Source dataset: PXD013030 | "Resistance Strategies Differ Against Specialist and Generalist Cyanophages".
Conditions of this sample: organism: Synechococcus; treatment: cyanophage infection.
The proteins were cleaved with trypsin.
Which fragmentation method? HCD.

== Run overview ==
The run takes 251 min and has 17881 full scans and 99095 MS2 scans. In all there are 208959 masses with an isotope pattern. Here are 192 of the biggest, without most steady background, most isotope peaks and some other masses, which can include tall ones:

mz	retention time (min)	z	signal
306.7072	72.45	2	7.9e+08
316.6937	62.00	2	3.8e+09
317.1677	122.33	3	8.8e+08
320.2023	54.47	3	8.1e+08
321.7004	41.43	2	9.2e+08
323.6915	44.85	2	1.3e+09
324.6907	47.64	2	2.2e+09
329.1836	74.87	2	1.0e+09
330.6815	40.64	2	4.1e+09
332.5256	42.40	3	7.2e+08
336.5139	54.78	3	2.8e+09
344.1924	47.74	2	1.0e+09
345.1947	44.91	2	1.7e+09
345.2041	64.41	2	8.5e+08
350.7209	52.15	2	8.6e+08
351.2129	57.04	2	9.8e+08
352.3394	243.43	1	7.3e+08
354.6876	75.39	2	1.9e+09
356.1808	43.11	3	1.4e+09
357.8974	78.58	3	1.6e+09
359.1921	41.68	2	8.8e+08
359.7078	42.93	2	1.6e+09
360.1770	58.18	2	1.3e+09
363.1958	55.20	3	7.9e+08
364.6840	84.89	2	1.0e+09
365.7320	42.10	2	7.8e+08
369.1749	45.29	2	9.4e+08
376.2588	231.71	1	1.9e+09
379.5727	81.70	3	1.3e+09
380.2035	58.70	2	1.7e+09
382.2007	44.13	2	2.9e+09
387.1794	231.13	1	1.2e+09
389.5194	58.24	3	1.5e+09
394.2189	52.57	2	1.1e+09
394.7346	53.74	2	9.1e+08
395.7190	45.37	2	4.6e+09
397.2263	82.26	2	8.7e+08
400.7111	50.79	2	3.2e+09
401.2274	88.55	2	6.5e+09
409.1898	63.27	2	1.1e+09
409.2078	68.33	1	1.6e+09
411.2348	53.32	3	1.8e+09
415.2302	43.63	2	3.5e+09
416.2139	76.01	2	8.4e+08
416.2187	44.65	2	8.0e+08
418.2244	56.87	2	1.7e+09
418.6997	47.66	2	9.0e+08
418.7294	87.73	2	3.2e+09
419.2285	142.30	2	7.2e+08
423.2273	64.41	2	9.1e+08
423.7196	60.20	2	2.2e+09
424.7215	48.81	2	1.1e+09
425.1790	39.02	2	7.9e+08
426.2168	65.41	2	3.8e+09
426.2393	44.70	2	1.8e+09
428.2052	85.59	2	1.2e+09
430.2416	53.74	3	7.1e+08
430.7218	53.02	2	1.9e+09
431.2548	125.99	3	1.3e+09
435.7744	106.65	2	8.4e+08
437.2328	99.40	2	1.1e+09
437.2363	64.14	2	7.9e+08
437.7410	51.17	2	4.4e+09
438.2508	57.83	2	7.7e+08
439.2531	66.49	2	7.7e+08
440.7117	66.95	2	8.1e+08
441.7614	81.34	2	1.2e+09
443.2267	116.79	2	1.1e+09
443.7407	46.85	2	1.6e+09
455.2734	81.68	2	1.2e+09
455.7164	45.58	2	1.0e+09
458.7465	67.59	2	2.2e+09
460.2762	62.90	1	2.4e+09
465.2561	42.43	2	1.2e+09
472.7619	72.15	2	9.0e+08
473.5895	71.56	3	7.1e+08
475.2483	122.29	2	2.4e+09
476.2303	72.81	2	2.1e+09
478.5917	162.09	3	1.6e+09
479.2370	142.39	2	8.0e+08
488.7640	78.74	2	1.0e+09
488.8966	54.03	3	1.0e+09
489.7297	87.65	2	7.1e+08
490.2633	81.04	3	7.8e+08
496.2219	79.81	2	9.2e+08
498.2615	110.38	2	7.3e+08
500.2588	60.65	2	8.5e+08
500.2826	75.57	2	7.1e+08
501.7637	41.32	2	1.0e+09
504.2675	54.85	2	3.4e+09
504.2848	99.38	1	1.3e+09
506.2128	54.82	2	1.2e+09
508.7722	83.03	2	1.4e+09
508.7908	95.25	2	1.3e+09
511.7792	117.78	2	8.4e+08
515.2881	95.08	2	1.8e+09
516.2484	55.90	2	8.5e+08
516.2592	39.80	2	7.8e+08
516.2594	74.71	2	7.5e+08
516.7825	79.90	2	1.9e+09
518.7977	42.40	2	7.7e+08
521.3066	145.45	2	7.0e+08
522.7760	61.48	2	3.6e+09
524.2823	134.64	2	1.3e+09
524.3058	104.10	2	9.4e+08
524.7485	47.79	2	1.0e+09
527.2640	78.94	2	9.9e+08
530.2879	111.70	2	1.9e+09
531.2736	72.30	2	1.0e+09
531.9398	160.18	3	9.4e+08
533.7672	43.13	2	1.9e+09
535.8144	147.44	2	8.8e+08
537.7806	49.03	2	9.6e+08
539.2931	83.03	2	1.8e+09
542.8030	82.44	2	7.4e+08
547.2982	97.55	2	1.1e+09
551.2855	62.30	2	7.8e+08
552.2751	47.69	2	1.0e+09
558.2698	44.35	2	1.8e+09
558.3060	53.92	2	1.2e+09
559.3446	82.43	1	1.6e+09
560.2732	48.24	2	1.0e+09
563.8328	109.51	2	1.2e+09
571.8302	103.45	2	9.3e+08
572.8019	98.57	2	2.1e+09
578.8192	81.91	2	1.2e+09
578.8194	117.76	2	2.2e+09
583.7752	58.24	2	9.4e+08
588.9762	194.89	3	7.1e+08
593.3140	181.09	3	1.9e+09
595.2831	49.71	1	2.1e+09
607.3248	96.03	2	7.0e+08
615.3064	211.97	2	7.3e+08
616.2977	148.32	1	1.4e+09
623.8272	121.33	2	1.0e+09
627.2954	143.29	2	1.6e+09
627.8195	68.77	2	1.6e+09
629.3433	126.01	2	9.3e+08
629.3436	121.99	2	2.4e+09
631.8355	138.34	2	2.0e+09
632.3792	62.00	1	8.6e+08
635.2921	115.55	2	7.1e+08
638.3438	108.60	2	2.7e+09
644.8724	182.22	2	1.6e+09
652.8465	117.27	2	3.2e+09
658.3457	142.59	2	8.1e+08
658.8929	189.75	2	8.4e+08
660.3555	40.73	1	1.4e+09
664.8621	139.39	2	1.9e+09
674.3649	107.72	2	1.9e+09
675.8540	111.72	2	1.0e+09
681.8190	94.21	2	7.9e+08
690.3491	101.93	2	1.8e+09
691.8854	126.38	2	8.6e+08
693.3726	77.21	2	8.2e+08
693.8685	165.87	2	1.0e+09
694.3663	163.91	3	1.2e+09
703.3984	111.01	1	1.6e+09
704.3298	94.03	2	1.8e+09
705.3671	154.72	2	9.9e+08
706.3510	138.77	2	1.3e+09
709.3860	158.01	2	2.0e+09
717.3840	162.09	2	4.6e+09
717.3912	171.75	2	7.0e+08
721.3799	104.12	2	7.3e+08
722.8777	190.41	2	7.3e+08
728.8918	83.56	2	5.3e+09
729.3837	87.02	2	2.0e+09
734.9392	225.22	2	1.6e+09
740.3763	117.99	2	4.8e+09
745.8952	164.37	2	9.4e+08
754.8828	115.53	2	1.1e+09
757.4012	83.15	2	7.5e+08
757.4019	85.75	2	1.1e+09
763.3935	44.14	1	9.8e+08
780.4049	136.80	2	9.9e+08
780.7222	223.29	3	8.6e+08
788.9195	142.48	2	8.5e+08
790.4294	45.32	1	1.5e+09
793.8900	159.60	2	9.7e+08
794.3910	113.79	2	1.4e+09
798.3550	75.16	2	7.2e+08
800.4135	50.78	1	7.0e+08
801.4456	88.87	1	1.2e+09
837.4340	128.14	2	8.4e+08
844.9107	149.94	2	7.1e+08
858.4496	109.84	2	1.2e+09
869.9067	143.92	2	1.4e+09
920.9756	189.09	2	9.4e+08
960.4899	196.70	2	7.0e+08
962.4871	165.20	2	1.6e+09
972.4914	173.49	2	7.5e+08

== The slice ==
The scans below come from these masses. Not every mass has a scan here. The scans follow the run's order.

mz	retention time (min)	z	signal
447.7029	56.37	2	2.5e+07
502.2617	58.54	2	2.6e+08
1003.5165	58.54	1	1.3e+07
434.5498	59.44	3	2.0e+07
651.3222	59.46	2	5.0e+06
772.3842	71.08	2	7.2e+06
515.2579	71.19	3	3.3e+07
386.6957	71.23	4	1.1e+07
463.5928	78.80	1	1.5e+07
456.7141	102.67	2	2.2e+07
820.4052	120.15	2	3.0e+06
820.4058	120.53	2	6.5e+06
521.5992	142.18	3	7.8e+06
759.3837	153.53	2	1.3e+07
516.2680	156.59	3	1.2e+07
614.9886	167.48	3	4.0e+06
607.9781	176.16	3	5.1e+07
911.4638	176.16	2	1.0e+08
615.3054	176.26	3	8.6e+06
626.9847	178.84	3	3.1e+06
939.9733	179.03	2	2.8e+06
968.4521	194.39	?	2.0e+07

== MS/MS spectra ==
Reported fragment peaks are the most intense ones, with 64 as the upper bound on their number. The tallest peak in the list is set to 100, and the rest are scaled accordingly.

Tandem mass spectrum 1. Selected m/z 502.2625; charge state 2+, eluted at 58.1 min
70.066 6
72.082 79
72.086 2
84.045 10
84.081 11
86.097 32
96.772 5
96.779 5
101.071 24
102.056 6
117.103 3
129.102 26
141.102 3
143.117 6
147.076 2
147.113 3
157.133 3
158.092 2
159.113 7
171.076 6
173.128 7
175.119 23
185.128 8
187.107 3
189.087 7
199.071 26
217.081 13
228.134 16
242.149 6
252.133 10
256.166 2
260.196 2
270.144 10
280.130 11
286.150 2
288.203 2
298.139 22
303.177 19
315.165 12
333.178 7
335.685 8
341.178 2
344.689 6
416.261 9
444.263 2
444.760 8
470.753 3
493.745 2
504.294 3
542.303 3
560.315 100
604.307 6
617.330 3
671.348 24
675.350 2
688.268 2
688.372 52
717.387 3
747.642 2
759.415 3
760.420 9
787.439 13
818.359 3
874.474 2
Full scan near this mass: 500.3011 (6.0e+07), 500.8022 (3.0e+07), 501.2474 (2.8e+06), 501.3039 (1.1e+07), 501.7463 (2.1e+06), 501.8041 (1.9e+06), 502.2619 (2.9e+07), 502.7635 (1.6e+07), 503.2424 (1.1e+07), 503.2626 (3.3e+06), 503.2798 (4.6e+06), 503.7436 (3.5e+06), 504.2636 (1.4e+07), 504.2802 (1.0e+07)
What each peak is:
ion	m/z
y1	175.119
y2	303.177
y3	416.261
y5	560.315
y6	688.372
y6^2	344.689
y7	787.439
y8	874.474
b2	217.081
y1-NH3	158.092
y2-NH3	286.150
y5-H2O	542.303
y6-NH3	671.348
y6-H2O^2	335.685
b2-H2O	199.071
b3-H2O	298.139
a1	102.056
a2	189.087
precursor-NH3^2	493.745
int. SV-CO	159.113
int. SV	187.107
int. VQ	228.134
int. IQ	242.149
int. SVQ	315.165
imm. V	72.082
imm. E-H2O	84.045
imm. L/I	86.097
imm. Q	101.071
Best hit: ESVQGSIQR
Certainty: 99%

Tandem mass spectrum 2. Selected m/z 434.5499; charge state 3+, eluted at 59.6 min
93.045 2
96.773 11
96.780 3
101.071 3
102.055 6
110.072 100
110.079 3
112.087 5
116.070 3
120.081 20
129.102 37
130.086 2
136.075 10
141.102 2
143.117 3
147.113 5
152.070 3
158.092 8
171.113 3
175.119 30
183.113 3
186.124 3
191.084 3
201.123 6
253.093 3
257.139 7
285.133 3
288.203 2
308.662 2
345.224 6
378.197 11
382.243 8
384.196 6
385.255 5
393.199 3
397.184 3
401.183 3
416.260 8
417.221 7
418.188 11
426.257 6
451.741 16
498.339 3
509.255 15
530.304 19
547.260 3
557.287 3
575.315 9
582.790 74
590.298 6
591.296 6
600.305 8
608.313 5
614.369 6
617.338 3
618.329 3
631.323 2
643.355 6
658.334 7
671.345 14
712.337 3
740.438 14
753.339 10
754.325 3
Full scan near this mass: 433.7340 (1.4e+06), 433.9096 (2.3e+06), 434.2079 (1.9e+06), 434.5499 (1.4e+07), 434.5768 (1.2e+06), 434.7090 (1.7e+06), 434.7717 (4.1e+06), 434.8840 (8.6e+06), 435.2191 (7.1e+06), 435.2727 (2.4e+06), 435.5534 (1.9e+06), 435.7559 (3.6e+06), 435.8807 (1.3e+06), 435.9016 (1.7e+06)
What each peak is:
ion	m/z
y1	175.119
y3	417.221
y4	530.304
y5	617.338
y7^2	451.741
y8^2	509.255
y9^2	582.790
b2	285.133
y1-NH3	158.092
y5-NH3	600.305
b6-H2O	754.325
a2	257.139
int. SL-H2O	183.113
int. SL	201.123
imm. Q	101.071
imm. E	102.055
imm. H	110.072
imm. R-NH3	112.087
imm. F	120.081
Best hit: HFDRESLNQR
Certainty: 99%

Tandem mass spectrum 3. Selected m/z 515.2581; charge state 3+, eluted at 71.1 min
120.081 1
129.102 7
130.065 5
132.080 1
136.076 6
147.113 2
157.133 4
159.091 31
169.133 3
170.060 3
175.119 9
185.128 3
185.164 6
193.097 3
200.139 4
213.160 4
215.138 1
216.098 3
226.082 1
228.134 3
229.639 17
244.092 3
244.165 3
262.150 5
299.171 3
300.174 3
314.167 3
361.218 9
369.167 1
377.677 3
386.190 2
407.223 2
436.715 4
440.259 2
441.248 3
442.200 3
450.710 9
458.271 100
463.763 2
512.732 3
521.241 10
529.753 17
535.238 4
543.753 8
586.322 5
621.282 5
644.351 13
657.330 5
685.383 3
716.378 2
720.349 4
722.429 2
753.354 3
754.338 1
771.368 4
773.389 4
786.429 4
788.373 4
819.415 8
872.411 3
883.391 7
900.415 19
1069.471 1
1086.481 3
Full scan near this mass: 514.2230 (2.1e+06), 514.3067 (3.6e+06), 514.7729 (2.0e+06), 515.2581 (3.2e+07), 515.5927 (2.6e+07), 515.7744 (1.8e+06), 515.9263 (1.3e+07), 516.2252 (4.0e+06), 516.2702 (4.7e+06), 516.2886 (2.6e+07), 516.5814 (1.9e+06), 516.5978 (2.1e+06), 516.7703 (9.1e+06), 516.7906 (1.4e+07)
What each peak is:
ion	m/z
y1	175.119
y2	262.150
y3	361.218
y4	458.271
y4^2	229.639
y5	644.351
y6	773.389
b5	657.330
b6	771.368
b6^2	386.190
b7	900.415
b7^2	450.710
b8^2	543.753
y4-H2O	440.259
y4-NH3	441.248
y5-NH3^2	314.167
y10-H2O^2	621.282
b6-H2O	753.354
b6-NH3	754.338
b6-NH3^2	377.677
b7-NH3	883.391
b7-NH3^2	442.200
b8-NH3	1069.471
b8-NH3^2	535.238
int. NE-CO	216.098
int. NE-H2O	226.082
int. NE	244.092
imm. W	159.091
Best hit: KRNEENEWPVSR
Certainty: 99%

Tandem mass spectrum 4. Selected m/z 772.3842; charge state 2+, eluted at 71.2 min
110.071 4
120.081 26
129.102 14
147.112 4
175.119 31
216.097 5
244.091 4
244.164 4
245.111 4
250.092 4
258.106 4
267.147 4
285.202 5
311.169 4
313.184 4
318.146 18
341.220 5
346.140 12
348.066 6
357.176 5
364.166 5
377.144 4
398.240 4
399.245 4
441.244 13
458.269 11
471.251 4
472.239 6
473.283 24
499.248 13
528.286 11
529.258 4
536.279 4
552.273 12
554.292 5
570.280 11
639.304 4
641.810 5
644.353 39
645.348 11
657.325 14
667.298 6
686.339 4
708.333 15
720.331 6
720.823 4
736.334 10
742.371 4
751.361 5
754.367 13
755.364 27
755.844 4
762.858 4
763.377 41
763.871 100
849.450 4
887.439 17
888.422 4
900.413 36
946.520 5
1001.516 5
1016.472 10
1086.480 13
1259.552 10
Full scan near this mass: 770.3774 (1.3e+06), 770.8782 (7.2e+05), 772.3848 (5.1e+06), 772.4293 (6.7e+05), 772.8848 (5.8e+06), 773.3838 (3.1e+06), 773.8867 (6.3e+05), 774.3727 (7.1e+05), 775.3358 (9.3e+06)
Same neutral mass as scan 3, in a different charge state and at about the same time. Shared peaks include scan 3's b5, b7, y1, y4 and y5.
What each peak is:
ion	m/z
y1	175.119
y4	458.269
y5	644.353
y7	887.439
y8	1016.472
y10	1259.552
y11^2	708.333
b2	285.202
b3	399.245
b4	528.286
b5	657.325
b7	900.413
b8	1086.480
b10^2	641.810
y4-NH3	441.244
precursor-H2O^2	763.377
precursor-NH3^2	763.871
int. NE-CO	216.097
int. NE	244.091
Best hit: KRNEENEWPVSR
Certainty: 99%

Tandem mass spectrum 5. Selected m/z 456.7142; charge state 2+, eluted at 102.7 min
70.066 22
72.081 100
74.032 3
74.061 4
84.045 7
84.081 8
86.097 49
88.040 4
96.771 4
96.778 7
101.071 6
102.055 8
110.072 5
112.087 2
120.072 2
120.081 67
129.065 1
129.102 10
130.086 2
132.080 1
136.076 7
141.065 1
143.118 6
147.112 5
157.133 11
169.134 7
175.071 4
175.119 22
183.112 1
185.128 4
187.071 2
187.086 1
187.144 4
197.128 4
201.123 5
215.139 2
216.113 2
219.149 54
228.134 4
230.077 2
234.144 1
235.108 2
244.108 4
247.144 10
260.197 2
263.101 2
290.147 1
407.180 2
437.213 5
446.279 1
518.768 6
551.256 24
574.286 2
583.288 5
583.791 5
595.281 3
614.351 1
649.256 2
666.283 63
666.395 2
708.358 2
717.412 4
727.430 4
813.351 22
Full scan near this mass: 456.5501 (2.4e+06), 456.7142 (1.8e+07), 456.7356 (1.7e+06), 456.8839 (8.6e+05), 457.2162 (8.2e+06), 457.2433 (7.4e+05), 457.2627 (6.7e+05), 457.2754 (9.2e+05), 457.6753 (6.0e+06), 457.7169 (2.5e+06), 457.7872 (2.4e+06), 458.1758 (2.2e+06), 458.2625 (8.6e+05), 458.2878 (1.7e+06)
What each peak is:
ion	m/z
y1	175.119
y2	290.147
y3	437.213
y4	551.256
y5	666.283
y6	813.351
y6^2	407.180
b2	247.144
y5-NH3	649.256
a2	219.149
int. DN	230.077
int. FD-CO	235.108
int. FD	263.101
imm. V	72.081
imm. D	88.040
imm. R-NH3	112.087
imm. F	120.081
Best hit: VFDNFDR
Certainty: 99%

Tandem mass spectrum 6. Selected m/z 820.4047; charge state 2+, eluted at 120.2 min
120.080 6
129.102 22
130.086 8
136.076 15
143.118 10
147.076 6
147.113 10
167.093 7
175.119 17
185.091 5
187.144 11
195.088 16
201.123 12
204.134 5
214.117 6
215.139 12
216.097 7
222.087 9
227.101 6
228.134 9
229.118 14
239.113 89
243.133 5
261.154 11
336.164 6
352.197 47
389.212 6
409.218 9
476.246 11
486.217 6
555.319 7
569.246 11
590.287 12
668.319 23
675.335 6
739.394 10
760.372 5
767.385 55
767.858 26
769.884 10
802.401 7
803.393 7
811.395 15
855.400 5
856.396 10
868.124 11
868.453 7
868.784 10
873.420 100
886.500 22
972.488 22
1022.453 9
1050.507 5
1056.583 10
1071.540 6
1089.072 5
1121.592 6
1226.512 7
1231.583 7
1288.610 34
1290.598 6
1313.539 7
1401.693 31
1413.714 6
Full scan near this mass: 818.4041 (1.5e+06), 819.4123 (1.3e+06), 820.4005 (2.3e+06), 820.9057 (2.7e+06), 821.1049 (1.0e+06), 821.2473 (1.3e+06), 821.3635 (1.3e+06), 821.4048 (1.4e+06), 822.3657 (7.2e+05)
What each peak is:
ion	m/z
y1	147.113
y2	261.154
y4	389.212
y5	476.246
y6	590.287
y8	873.420
y9	972.488
y11	1231.583
y12	1288.610
y13	1401.693
y14^2	769.884
b2	239.113
b3	352.197
b4	409.218
b5	569.246
b6	668.319
b7	767.385
b9	1050.507
y1-H2O	129.102
y1-NH3	130.086
y8-H2O	855.400
y8-NH3	856.396
b12-H2O	1290.598
a7	739.394
precursor-H2O^2	811.395
int. SGA	216.097
Best hit: THLGC(cam)VVPWNSGANK
Certainty: 99%

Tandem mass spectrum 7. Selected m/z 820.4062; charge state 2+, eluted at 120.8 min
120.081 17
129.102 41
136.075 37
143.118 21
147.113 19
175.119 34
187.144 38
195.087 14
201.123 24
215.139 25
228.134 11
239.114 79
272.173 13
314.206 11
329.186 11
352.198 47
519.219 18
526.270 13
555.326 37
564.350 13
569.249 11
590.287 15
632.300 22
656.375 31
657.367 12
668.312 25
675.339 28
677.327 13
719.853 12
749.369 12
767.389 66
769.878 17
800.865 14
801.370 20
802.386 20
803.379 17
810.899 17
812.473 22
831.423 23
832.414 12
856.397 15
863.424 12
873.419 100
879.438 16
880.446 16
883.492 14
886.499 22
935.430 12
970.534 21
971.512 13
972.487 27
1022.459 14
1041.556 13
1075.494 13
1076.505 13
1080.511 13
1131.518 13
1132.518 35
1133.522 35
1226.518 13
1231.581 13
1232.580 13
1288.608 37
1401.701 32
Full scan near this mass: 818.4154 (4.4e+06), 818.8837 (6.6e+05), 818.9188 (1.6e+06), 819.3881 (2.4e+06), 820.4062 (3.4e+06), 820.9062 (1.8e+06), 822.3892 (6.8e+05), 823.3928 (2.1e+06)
Same precursor as scan 6. Recurring here: that scan's y1, y6, y8, y9, y11, y12, y13 and y14^2.
What each peak is:
ion	m/z
y1	147.113
y6	590.287
y8	873.419
y9	972.487
y11	1231.581
y12	1288.608
y13	1401.701
y14^2	769.878
b2	239.114
b3	352.198
b5	569.249
b6	668.312
b7	767.389
y1-H2O	129.102
y8-NH3	856.397
b7-H2O	749.369
y11 iso1	1232.580
Best hit: THLGC(cam)VVPWNSGANK
Certainty: 99%

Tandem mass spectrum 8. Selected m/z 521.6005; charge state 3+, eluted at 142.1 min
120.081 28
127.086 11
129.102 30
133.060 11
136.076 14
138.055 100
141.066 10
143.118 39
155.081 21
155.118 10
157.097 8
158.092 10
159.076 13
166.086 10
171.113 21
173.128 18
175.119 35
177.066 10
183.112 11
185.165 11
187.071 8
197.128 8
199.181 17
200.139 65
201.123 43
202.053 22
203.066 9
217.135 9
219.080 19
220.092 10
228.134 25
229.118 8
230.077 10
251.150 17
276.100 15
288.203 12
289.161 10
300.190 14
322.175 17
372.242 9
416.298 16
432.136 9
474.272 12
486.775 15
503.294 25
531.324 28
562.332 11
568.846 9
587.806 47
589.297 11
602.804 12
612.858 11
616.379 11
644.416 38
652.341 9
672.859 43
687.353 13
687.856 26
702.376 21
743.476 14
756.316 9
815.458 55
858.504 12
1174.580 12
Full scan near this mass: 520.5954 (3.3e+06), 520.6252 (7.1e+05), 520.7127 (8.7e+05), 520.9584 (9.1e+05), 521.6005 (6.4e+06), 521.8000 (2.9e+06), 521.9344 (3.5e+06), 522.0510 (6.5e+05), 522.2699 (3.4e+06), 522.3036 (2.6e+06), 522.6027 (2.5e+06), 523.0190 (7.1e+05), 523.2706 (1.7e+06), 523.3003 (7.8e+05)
What each peak is:
ion	m/z
y1	175.119
y2	288.203
y3	416.298
y4	531.324
y6	743.476
y6^2	372.242
y7	858.504
y8^2	486.775
y10^2	587.806
y12^2	672.859
b2	219.080
b3	276.100
y1-NH3	158.092
y3-NH3^2	200.139
b2-CH4SO	155.081
b8-CH4SO	756.316
int. SDND	432.136
Best hit: AM(ox)GLSDNDVLDKLR
Certainty: 99%

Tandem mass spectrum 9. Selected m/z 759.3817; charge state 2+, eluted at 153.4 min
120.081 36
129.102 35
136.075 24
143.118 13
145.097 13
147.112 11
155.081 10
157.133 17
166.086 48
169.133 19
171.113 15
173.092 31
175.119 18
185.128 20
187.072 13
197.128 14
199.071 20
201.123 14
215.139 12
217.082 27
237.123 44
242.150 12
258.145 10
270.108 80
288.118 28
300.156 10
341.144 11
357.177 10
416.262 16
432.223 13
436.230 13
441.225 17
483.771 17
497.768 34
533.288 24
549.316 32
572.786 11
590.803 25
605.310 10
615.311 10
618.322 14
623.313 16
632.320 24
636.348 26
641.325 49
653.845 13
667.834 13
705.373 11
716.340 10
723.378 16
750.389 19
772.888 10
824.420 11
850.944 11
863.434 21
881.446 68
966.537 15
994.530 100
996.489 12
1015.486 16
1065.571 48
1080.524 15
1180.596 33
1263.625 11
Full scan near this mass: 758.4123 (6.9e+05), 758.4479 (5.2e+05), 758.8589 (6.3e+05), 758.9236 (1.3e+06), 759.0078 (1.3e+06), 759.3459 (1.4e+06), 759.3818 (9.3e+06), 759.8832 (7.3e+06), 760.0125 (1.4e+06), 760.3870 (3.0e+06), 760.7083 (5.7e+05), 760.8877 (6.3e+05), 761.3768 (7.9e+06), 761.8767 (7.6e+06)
What each peak is:
ion	m/z
y1	166.086
y2	237.123
b2	185.128
b4	436.230
b5	549.316
b6	636.348
b7	723.378
b8	824.420
b9	881.446
b9^2	441.225
b10	994.530
b10^2	497.768
b11	1065.571
b11^2	533.288
b12	1180.596
b12^2	590.803
b13^2	641.325
b7-H2O	705.373
b9-H2O	863.434
b9-H2O^2	432.223
b13-H2O	1263.625
b13-H2O^2	632.320
b14-H2O^2	667.834
a2	157.133
a10	966.537
int. GL-CO	143.118
int. TA-CO	145.097
int. TA-H2O	155.081
int. GL	171.113
int. TA	173.092
int. AD	187.072
int. DT-H2O	199.071
int. LS	201.123
int. DT	217.082
int. GLA	242.150
int. ADT-H2O	270.108
int. ADT	288.118
int. LAD	300.156
int. GLAD	357.177
imm. F	120.081
Best hit: ALNHLSSTGLADTAF
Certainty: 99%

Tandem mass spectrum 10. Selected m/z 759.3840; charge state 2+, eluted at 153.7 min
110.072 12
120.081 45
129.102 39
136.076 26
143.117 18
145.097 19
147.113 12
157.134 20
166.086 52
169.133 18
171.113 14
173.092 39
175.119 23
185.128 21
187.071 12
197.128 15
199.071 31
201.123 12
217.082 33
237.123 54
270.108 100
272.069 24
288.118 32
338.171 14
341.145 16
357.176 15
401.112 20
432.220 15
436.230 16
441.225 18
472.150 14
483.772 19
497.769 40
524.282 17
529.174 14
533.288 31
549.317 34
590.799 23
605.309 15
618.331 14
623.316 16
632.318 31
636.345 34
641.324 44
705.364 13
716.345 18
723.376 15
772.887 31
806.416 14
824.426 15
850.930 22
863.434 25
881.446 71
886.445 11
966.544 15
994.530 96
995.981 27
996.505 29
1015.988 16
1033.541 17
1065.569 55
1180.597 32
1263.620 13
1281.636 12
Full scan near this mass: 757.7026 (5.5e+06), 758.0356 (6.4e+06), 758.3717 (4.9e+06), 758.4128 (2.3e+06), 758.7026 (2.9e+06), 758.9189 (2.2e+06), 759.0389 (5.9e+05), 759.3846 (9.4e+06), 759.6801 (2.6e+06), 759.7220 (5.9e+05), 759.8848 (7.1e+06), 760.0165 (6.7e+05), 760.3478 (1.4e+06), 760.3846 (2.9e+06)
Same precursor as scan 9 and at about the same time. The peaks in common include scan 9's b10^2, b11, b11^2, b12, b12^2, b13^2, y1 and y2.
What each peak is:
ion	m/z
y1	166.086
y2	237.123
y3	338.171
b2	185.128
b4	436.230
b5	549.317
b6	636.345
b7	723.376
b8	824.426
b9	881.446
b9^2	441.225
b10	994.530
b10^2	497.769
b11	1065.569
b11^2	533.288
b12	1180.597
b12^2	590.799
b13	1281.636
b13^2	641.324
b6-H2O	618.331
b7-H2O	705.364
b8-H2O	806.416
b9-H2O	863.434
b9-H2O^2	432.220
b11-H2O^2	524.282
b13-H2O	1263.620
b13-H2O^2	632.318
a2	157.134
int. GL-CO	143.117
int. TA-CO	145.097
int. GL	171.113
int. TA	173.092
int. AD	187.071
int. DT-H2O	199.071
int. LS	201.123
int. DT	217.082
int. ADT-H2O	270.108
int. ADT	288.118
int. GLAD	357.176
imm. H	110.072
imm. F	120.081
Best hit: ALNHLSSTGLADTAF
Certainty: 99%

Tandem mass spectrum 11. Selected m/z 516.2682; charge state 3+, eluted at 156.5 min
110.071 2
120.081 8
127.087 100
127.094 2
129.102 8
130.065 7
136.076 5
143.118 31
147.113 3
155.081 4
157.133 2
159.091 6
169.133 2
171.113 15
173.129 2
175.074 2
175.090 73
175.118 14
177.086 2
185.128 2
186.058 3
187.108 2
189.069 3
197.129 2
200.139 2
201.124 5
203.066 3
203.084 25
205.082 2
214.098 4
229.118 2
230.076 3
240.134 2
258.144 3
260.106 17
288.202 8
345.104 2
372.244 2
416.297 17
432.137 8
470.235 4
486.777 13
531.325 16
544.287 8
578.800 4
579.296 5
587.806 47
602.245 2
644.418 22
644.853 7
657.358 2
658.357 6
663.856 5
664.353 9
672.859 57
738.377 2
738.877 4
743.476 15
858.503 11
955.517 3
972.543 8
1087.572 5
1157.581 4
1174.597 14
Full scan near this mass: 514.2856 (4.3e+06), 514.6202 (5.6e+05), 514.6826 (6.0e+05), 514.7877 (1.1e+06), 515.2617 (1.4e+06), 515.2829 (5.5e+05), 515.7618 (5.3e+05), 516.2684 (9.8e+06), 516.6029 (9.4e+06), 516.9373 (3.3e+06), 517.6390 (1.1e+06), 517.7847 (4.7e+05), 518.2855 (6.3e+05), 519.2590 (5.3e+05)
Against scan 8, this peptide measures about 16.00 Da lighter. Recurring here: that scan's y3, y4, y6, y6^2, y7, y8^2, y10^2 and y12^2. Moved by the same mass: that scan's b2 to 203.084, b3 to 260.106.
What each peak is:
ion	m/z
y1	175.118
y2	288.202
y3	416.297
y4	531.325
y6	743.476
y6^2	372.244
y7	858.503
y8	972.543
y8^2	486.777
y9	1087.572
y9^2	544.287
y10	1174.597
y10^2	587.806
y12^2	672.859
y13^2	738.377
b2	203.084
b3	260.106
y3-NH3^2	200.139
y8-NH3	955.517
y10-NH3	1157.581
y10-H2O^2	578.800
y10-NH3^2	579.296
y12-H2O^2	663.856
a2	175.090
int. GL-CO	143.118
int. GL	171.113
int. LS-CO	173.129
int. MG	189.069
int. LS	201.124
int. SD	203.066
int. LD	229.118
int. DN	230.076
int. GLS-H2O	240.134
int. GLS	258.144
int. DND	345.104
int. SDND	432.137
Best hit: AMGLSDNDVLDKLR
Certainty: 99%

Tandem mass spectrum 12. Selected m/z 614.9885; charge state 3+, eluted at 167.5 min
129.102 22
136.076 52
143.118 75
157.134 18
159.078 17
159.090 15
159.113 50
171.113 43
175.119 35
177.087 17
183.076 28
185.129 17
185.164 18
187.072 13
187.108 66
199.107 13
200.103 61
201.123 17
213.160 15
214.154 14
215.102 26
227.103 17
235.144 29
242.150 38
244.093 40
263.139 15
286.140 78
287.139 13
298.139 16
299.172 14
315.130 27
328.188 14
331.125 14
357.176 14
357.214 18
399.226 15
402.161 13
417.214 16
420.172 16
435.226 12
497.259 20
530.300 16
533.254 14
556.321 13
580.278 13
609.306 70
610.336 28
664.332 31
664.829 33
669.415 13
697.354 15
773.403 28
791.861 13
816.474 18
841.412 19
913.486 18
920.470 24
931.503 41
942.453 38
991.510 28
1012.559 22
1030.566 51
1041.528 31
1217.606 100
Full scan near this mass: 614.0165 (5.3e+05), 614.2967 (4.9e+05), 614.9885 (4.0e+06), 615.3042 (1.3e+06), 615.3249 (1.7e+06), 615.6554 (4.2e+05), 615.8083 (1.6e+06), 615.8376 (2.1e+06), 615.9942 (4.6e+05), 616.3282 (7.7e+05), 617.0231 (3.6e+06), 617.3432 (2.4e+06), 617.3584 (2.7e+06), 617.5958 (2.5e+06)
What each peak is:
ion	m/z
y1	175.119
y4	497.259
y5	610.336
y6	773.403
y7	920.470
y8	991.510
y10	1217.606
y10^2	609.306
b2	171.113
b3	286.140
y11-H2O^2	664.332
y11-NH3^2	664.829
a2	143.118
int. PEA	298.139
int. LNA	299.172
int. DVL	328.188
int. ADVL	399.226
imm. Y	136.076
Best hit: VADVLQPEAFYLNAHR
Certainty: 99%

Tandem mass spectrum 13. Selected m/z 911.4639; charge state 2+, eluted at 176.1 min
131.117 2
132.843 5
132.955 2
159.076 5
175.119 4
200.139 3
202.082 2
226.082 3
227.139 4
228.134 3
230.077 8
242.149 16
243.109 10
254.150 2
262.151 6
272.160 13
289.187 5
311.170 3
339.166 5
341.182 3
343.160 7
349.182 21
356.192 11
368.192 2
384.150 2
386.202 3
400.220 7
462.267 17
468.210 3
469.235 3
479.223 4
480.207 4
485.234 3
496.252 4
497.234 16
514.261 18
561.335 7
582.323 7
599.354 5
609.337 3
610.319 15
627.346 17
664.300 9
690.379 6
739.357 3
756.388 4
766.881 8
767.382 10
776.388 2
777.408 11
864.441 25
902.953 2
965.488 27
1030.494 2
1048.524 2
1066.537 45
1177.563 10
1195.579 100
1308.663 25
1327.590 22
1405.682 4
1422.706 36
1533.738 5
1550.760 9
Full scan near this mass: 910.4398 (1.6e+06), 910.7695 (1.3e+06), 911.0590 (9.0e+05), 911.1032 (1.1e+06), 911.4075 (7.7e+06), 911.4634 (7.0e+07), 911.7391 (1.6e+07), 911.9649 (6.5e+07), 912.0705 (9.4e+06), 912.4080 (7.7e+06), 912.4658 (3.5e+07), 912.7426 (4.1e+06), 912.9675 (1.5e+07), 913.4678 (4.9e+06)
What each peak is:
ion	m/z
y1	175.119
y2	262.151
y3	349.182
y4	462.267
y5	561.335
y6	690.379
y7	777.408
y8	864.441
y9	965.488
y10	1066.537
y11	1195.579
y12	1308.663
y13	1422.706
y14	1550.760
b2	159.076
b3	272.160
b4	400.220
b5	514.261
b6	627.346
b7	756.388
y10-H2O	1048.524
y11-H2O	1177.563
y13-NH3	1405.682
y14-NH3	1533.738
y14-H2O^2	766.881
b3-H2O	254.150
b5-H2O	496.252
b5-NH3	497.234
b6-H2O	609.337
b6-NH3	610.319
b7-NH3	739.357
a6	599.354
precursor-NH3^2	902.953
int. NI-CO	200.139
int. NI	228.134
int. IQ	242.149
int. QN	243.109
int. IQN	356.192
int. QNIE	485.234
y14-H2O^2 iso1	767.382
Best hit: SAIQNIETTSSEVLSSR
Certainty: 99%

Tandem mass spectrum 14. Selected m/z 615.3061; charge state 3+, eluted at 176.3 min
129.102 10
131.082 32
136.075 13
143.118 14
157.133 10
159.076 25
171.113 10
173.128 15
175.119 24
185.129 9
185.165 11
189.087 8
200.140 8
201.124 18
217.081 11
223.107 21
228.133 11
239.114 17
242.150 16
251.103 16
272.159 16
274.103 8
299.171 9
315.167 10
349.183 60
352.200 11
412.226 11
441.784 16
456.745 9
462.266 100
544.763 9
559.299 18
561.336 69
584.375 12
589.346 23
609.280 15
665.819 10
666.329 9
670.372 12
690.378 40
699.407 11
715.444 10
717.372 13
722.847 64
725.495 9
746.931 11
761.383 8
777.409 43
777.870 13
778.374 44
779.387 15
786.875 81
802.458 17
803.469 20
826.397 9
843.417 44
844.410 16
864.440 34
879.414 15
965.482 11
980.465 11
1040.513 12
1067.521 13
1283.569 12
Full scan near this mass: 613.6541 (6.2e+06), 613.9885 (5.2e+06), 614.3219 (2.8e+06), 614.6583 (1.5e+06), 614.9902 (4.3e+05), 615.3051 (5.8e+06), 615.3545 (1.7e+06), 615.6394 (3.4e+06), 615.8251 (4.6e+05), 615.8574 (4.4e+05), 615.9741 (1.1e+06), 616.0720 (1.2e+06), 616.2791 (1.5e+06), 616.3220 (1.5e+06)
Relative to scan 13, the neutral mass is about 21.98 Da heavier. The peaks in common include scan 13's y1, y3, y4, y5, y6, y7, y8 and y9. Moved by the same mass: that scan's b7 to 778.374.
What each peak is:
ion	m/z
y1	175.119
y3	349.183
y4	462.266
y5	561.336
y6	690.378
y7	777.409
y8	864.440
y9	965.482
y11^2	609.280
y12^2	665.819
y13^2	722.847
y14^2	786.875
y15^2	843.417
b2	159.076
b3	272.159
b7	778.374
b8	879.414
b9	980.465
b12	1283.569
y14-H2O^2	777.870
a2	131.082
int. AI-CO	157.133
int. LS-CO	173.128
int. AI	185.129
int. TS	189.087
int. NI-CO	200.140
int. LS	201.124
int. SE	217.081
int. NI	228.133
int. IQ	242.150
Best hit: SAIQNIETTSSEVLSSR, carrying a sodium ion in place of a proton (+21.982 Da) at an undetermined site
Certainty: 90%

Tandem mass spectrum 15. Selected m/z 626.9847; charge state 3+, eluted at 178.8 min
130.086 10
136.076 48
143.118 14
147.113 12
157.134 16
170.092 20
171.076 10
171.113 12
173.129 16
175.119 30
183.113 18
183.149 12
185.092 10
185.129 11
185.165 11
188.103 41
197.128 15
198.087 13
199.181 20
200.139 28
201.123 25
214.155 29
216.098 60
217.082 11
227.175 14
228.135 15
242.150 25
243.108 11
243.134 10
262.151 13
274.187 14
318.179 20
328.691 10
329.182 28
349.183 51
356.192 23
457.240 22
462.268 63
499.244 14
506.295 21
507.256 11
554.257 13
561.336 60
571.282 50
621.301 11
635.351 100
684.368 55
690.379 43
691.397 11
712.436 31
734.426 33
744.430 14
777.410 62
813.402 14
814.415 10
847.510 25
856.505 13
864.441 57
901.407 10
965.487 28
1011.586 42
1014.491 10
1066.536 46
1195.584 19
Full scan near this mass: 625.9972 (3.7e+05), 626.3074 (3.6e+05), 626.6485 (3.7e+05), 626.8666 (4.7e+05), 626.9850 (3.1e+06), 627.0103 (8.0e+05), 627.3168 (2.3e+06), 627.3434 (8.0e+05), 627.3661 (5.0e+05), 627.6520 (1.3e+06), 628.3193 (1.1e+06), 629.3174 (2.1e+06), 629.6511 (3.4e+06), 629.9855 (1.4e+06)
Against scan 13, the neutral mass is about 57.02 Da heavier. Shared peaks include that scan's y4, y5, y6, y7, y8, y9, y10 and y11. Shifted by that mass: scan 13's b2 to 216.098, b3 to 329.182, b4 to 457.240, b5 to 571.282, b6 to 684.368.
What each peak is:
ion	m/z
y1	175.119
y2	262.151
y3	349.183
y4	462.268
y5	561.336
y6	690.379
y7	777.410
y8	864.441
y9	965.487
y10	1066.536
y11	1195.584
b2	216.098
b3	329.182
b4	457.240
b5	571.282
b6	684.368
b7	813.402
b2-H2O	198.087
b5-NH3	554.257
a2	188.103
int. AI-CO	157.134
int. LS-CO	173.129
int. LS-H2O	183.113
int. AI	185.129
int. NI-CO	200.139
int. LS	201.123
int. IQ-CO	214.155
int. SE	217.082
int. NI	228.135
int. IQ	242.150
int. QN	243.108
int. IE	243.134
int. IQN	356.192
Best hit: (cam)-SAIQNIETTSSEVLSSR
Certainty: 70%

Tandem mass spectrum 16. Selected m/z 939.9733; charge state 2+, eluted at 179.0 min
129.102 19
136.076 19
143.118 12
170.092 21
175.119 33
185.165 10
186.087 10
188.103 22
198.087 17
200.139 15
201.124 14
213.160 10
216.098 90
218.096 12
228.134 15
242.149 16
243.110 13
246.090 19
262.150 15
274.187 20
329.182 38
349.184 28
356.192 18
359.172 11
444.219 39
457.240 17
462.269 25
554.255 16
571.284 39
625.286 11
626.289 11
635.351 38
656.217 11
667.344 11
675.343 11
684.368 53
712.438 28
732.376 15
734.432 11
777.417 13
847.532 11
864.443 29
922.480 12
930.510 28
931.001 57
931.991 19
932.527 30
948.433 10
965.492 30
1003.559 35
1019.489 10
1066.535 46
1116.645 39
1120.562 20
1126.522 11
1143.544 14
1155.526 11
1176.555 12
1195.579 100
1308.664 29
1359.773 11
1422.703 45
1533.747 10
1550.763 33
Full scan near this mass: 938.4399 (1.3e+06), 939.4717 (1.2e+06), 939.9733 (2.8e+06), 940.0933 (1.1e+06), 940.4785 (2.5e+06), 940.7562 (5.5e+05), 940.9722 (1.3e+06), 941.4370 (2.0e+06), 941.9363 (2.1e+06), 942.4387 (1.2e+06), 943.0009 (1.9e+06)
Against scan 13, the neutral mass is about 57.02 Da heavier. The peaks in common include scan 13's y7, y8, y9, y10, y11, y12, y13 and y14. Shifted by that mass: that scan's b2 to 216.098, b3 to 329.182, b4 to 457.240, b5 to 571.284, b6 to 684.368.
What each peak is:
ion	m/z
y1	175.119
y2	262.150
y3	349.184
y4	462.269
y7	777.417
y8	864.443
y9	965.492
y10	1066.535
y11	1195.579
y12	1308.664
y13	1422.703
y14	1550.763
b2	216.098
b3	329.182
b4	457.240
b5	571.284
b6	684.368
y14-NH3	1533.747
b2-H2O	198.087
b5-NH3	554.255
b6-NH3	667.344
a2	188.103
int. VL-CO	185.165
int. NI-CO	200.139
int. LS	201.124
int. VL	213.160
int. NI	228.134
int. IQ	242.149
int. QN	243.110
int. IQN	356.192
Best hit: (cam)-SAIQNIETTSSEVLSSR
Certainty: 70%

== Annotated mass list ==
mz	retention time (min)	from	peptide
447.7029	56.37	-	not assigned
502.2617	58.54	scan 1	ESVQGSIQR
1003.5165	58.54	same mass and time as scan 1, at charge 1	ESVQGSIQR
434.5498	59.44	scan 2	HFDRESLNQR
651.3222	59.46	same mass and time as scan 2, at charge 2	HFDRESLNQR
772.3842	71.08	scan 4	KRNEENEWPVSR
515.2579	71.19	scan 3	KRNEENEWPVSR
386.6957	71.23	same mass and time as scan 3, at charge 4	KRNEENEWPVSR
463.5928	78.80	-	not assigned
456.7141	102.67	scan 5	VFDNFDR
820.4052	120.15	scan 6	THLGC(cam)VVPWNSGANK
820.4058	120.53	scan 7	THLGC(cam)VVPWNSGANK
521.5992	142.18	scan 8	AM(ox)GLSDNDVLDKLR
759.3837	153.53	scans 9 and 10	ALNHLSSTGLADTAF
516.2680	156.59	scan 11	AMGLSDNDVLDKLR
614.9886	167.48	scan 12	VADVLQPEAFYLNAHR
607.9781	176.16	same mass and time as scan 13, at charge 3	SAIQNIETTSSEVLSSR
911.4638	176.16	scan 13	SAIQNIETTSSEVLSSR
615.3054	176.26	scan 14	SAIQNIETTSSEVLSSR with a sodium ion in place of a proton (+21.982 Da) (unlocalised)
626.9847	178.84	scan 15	(cam)-SAIQNIETTSSEVLSSR (uncertain)
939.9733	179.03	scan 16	(cam)-SAIQNIETTSSEVLSSR (uncertain)
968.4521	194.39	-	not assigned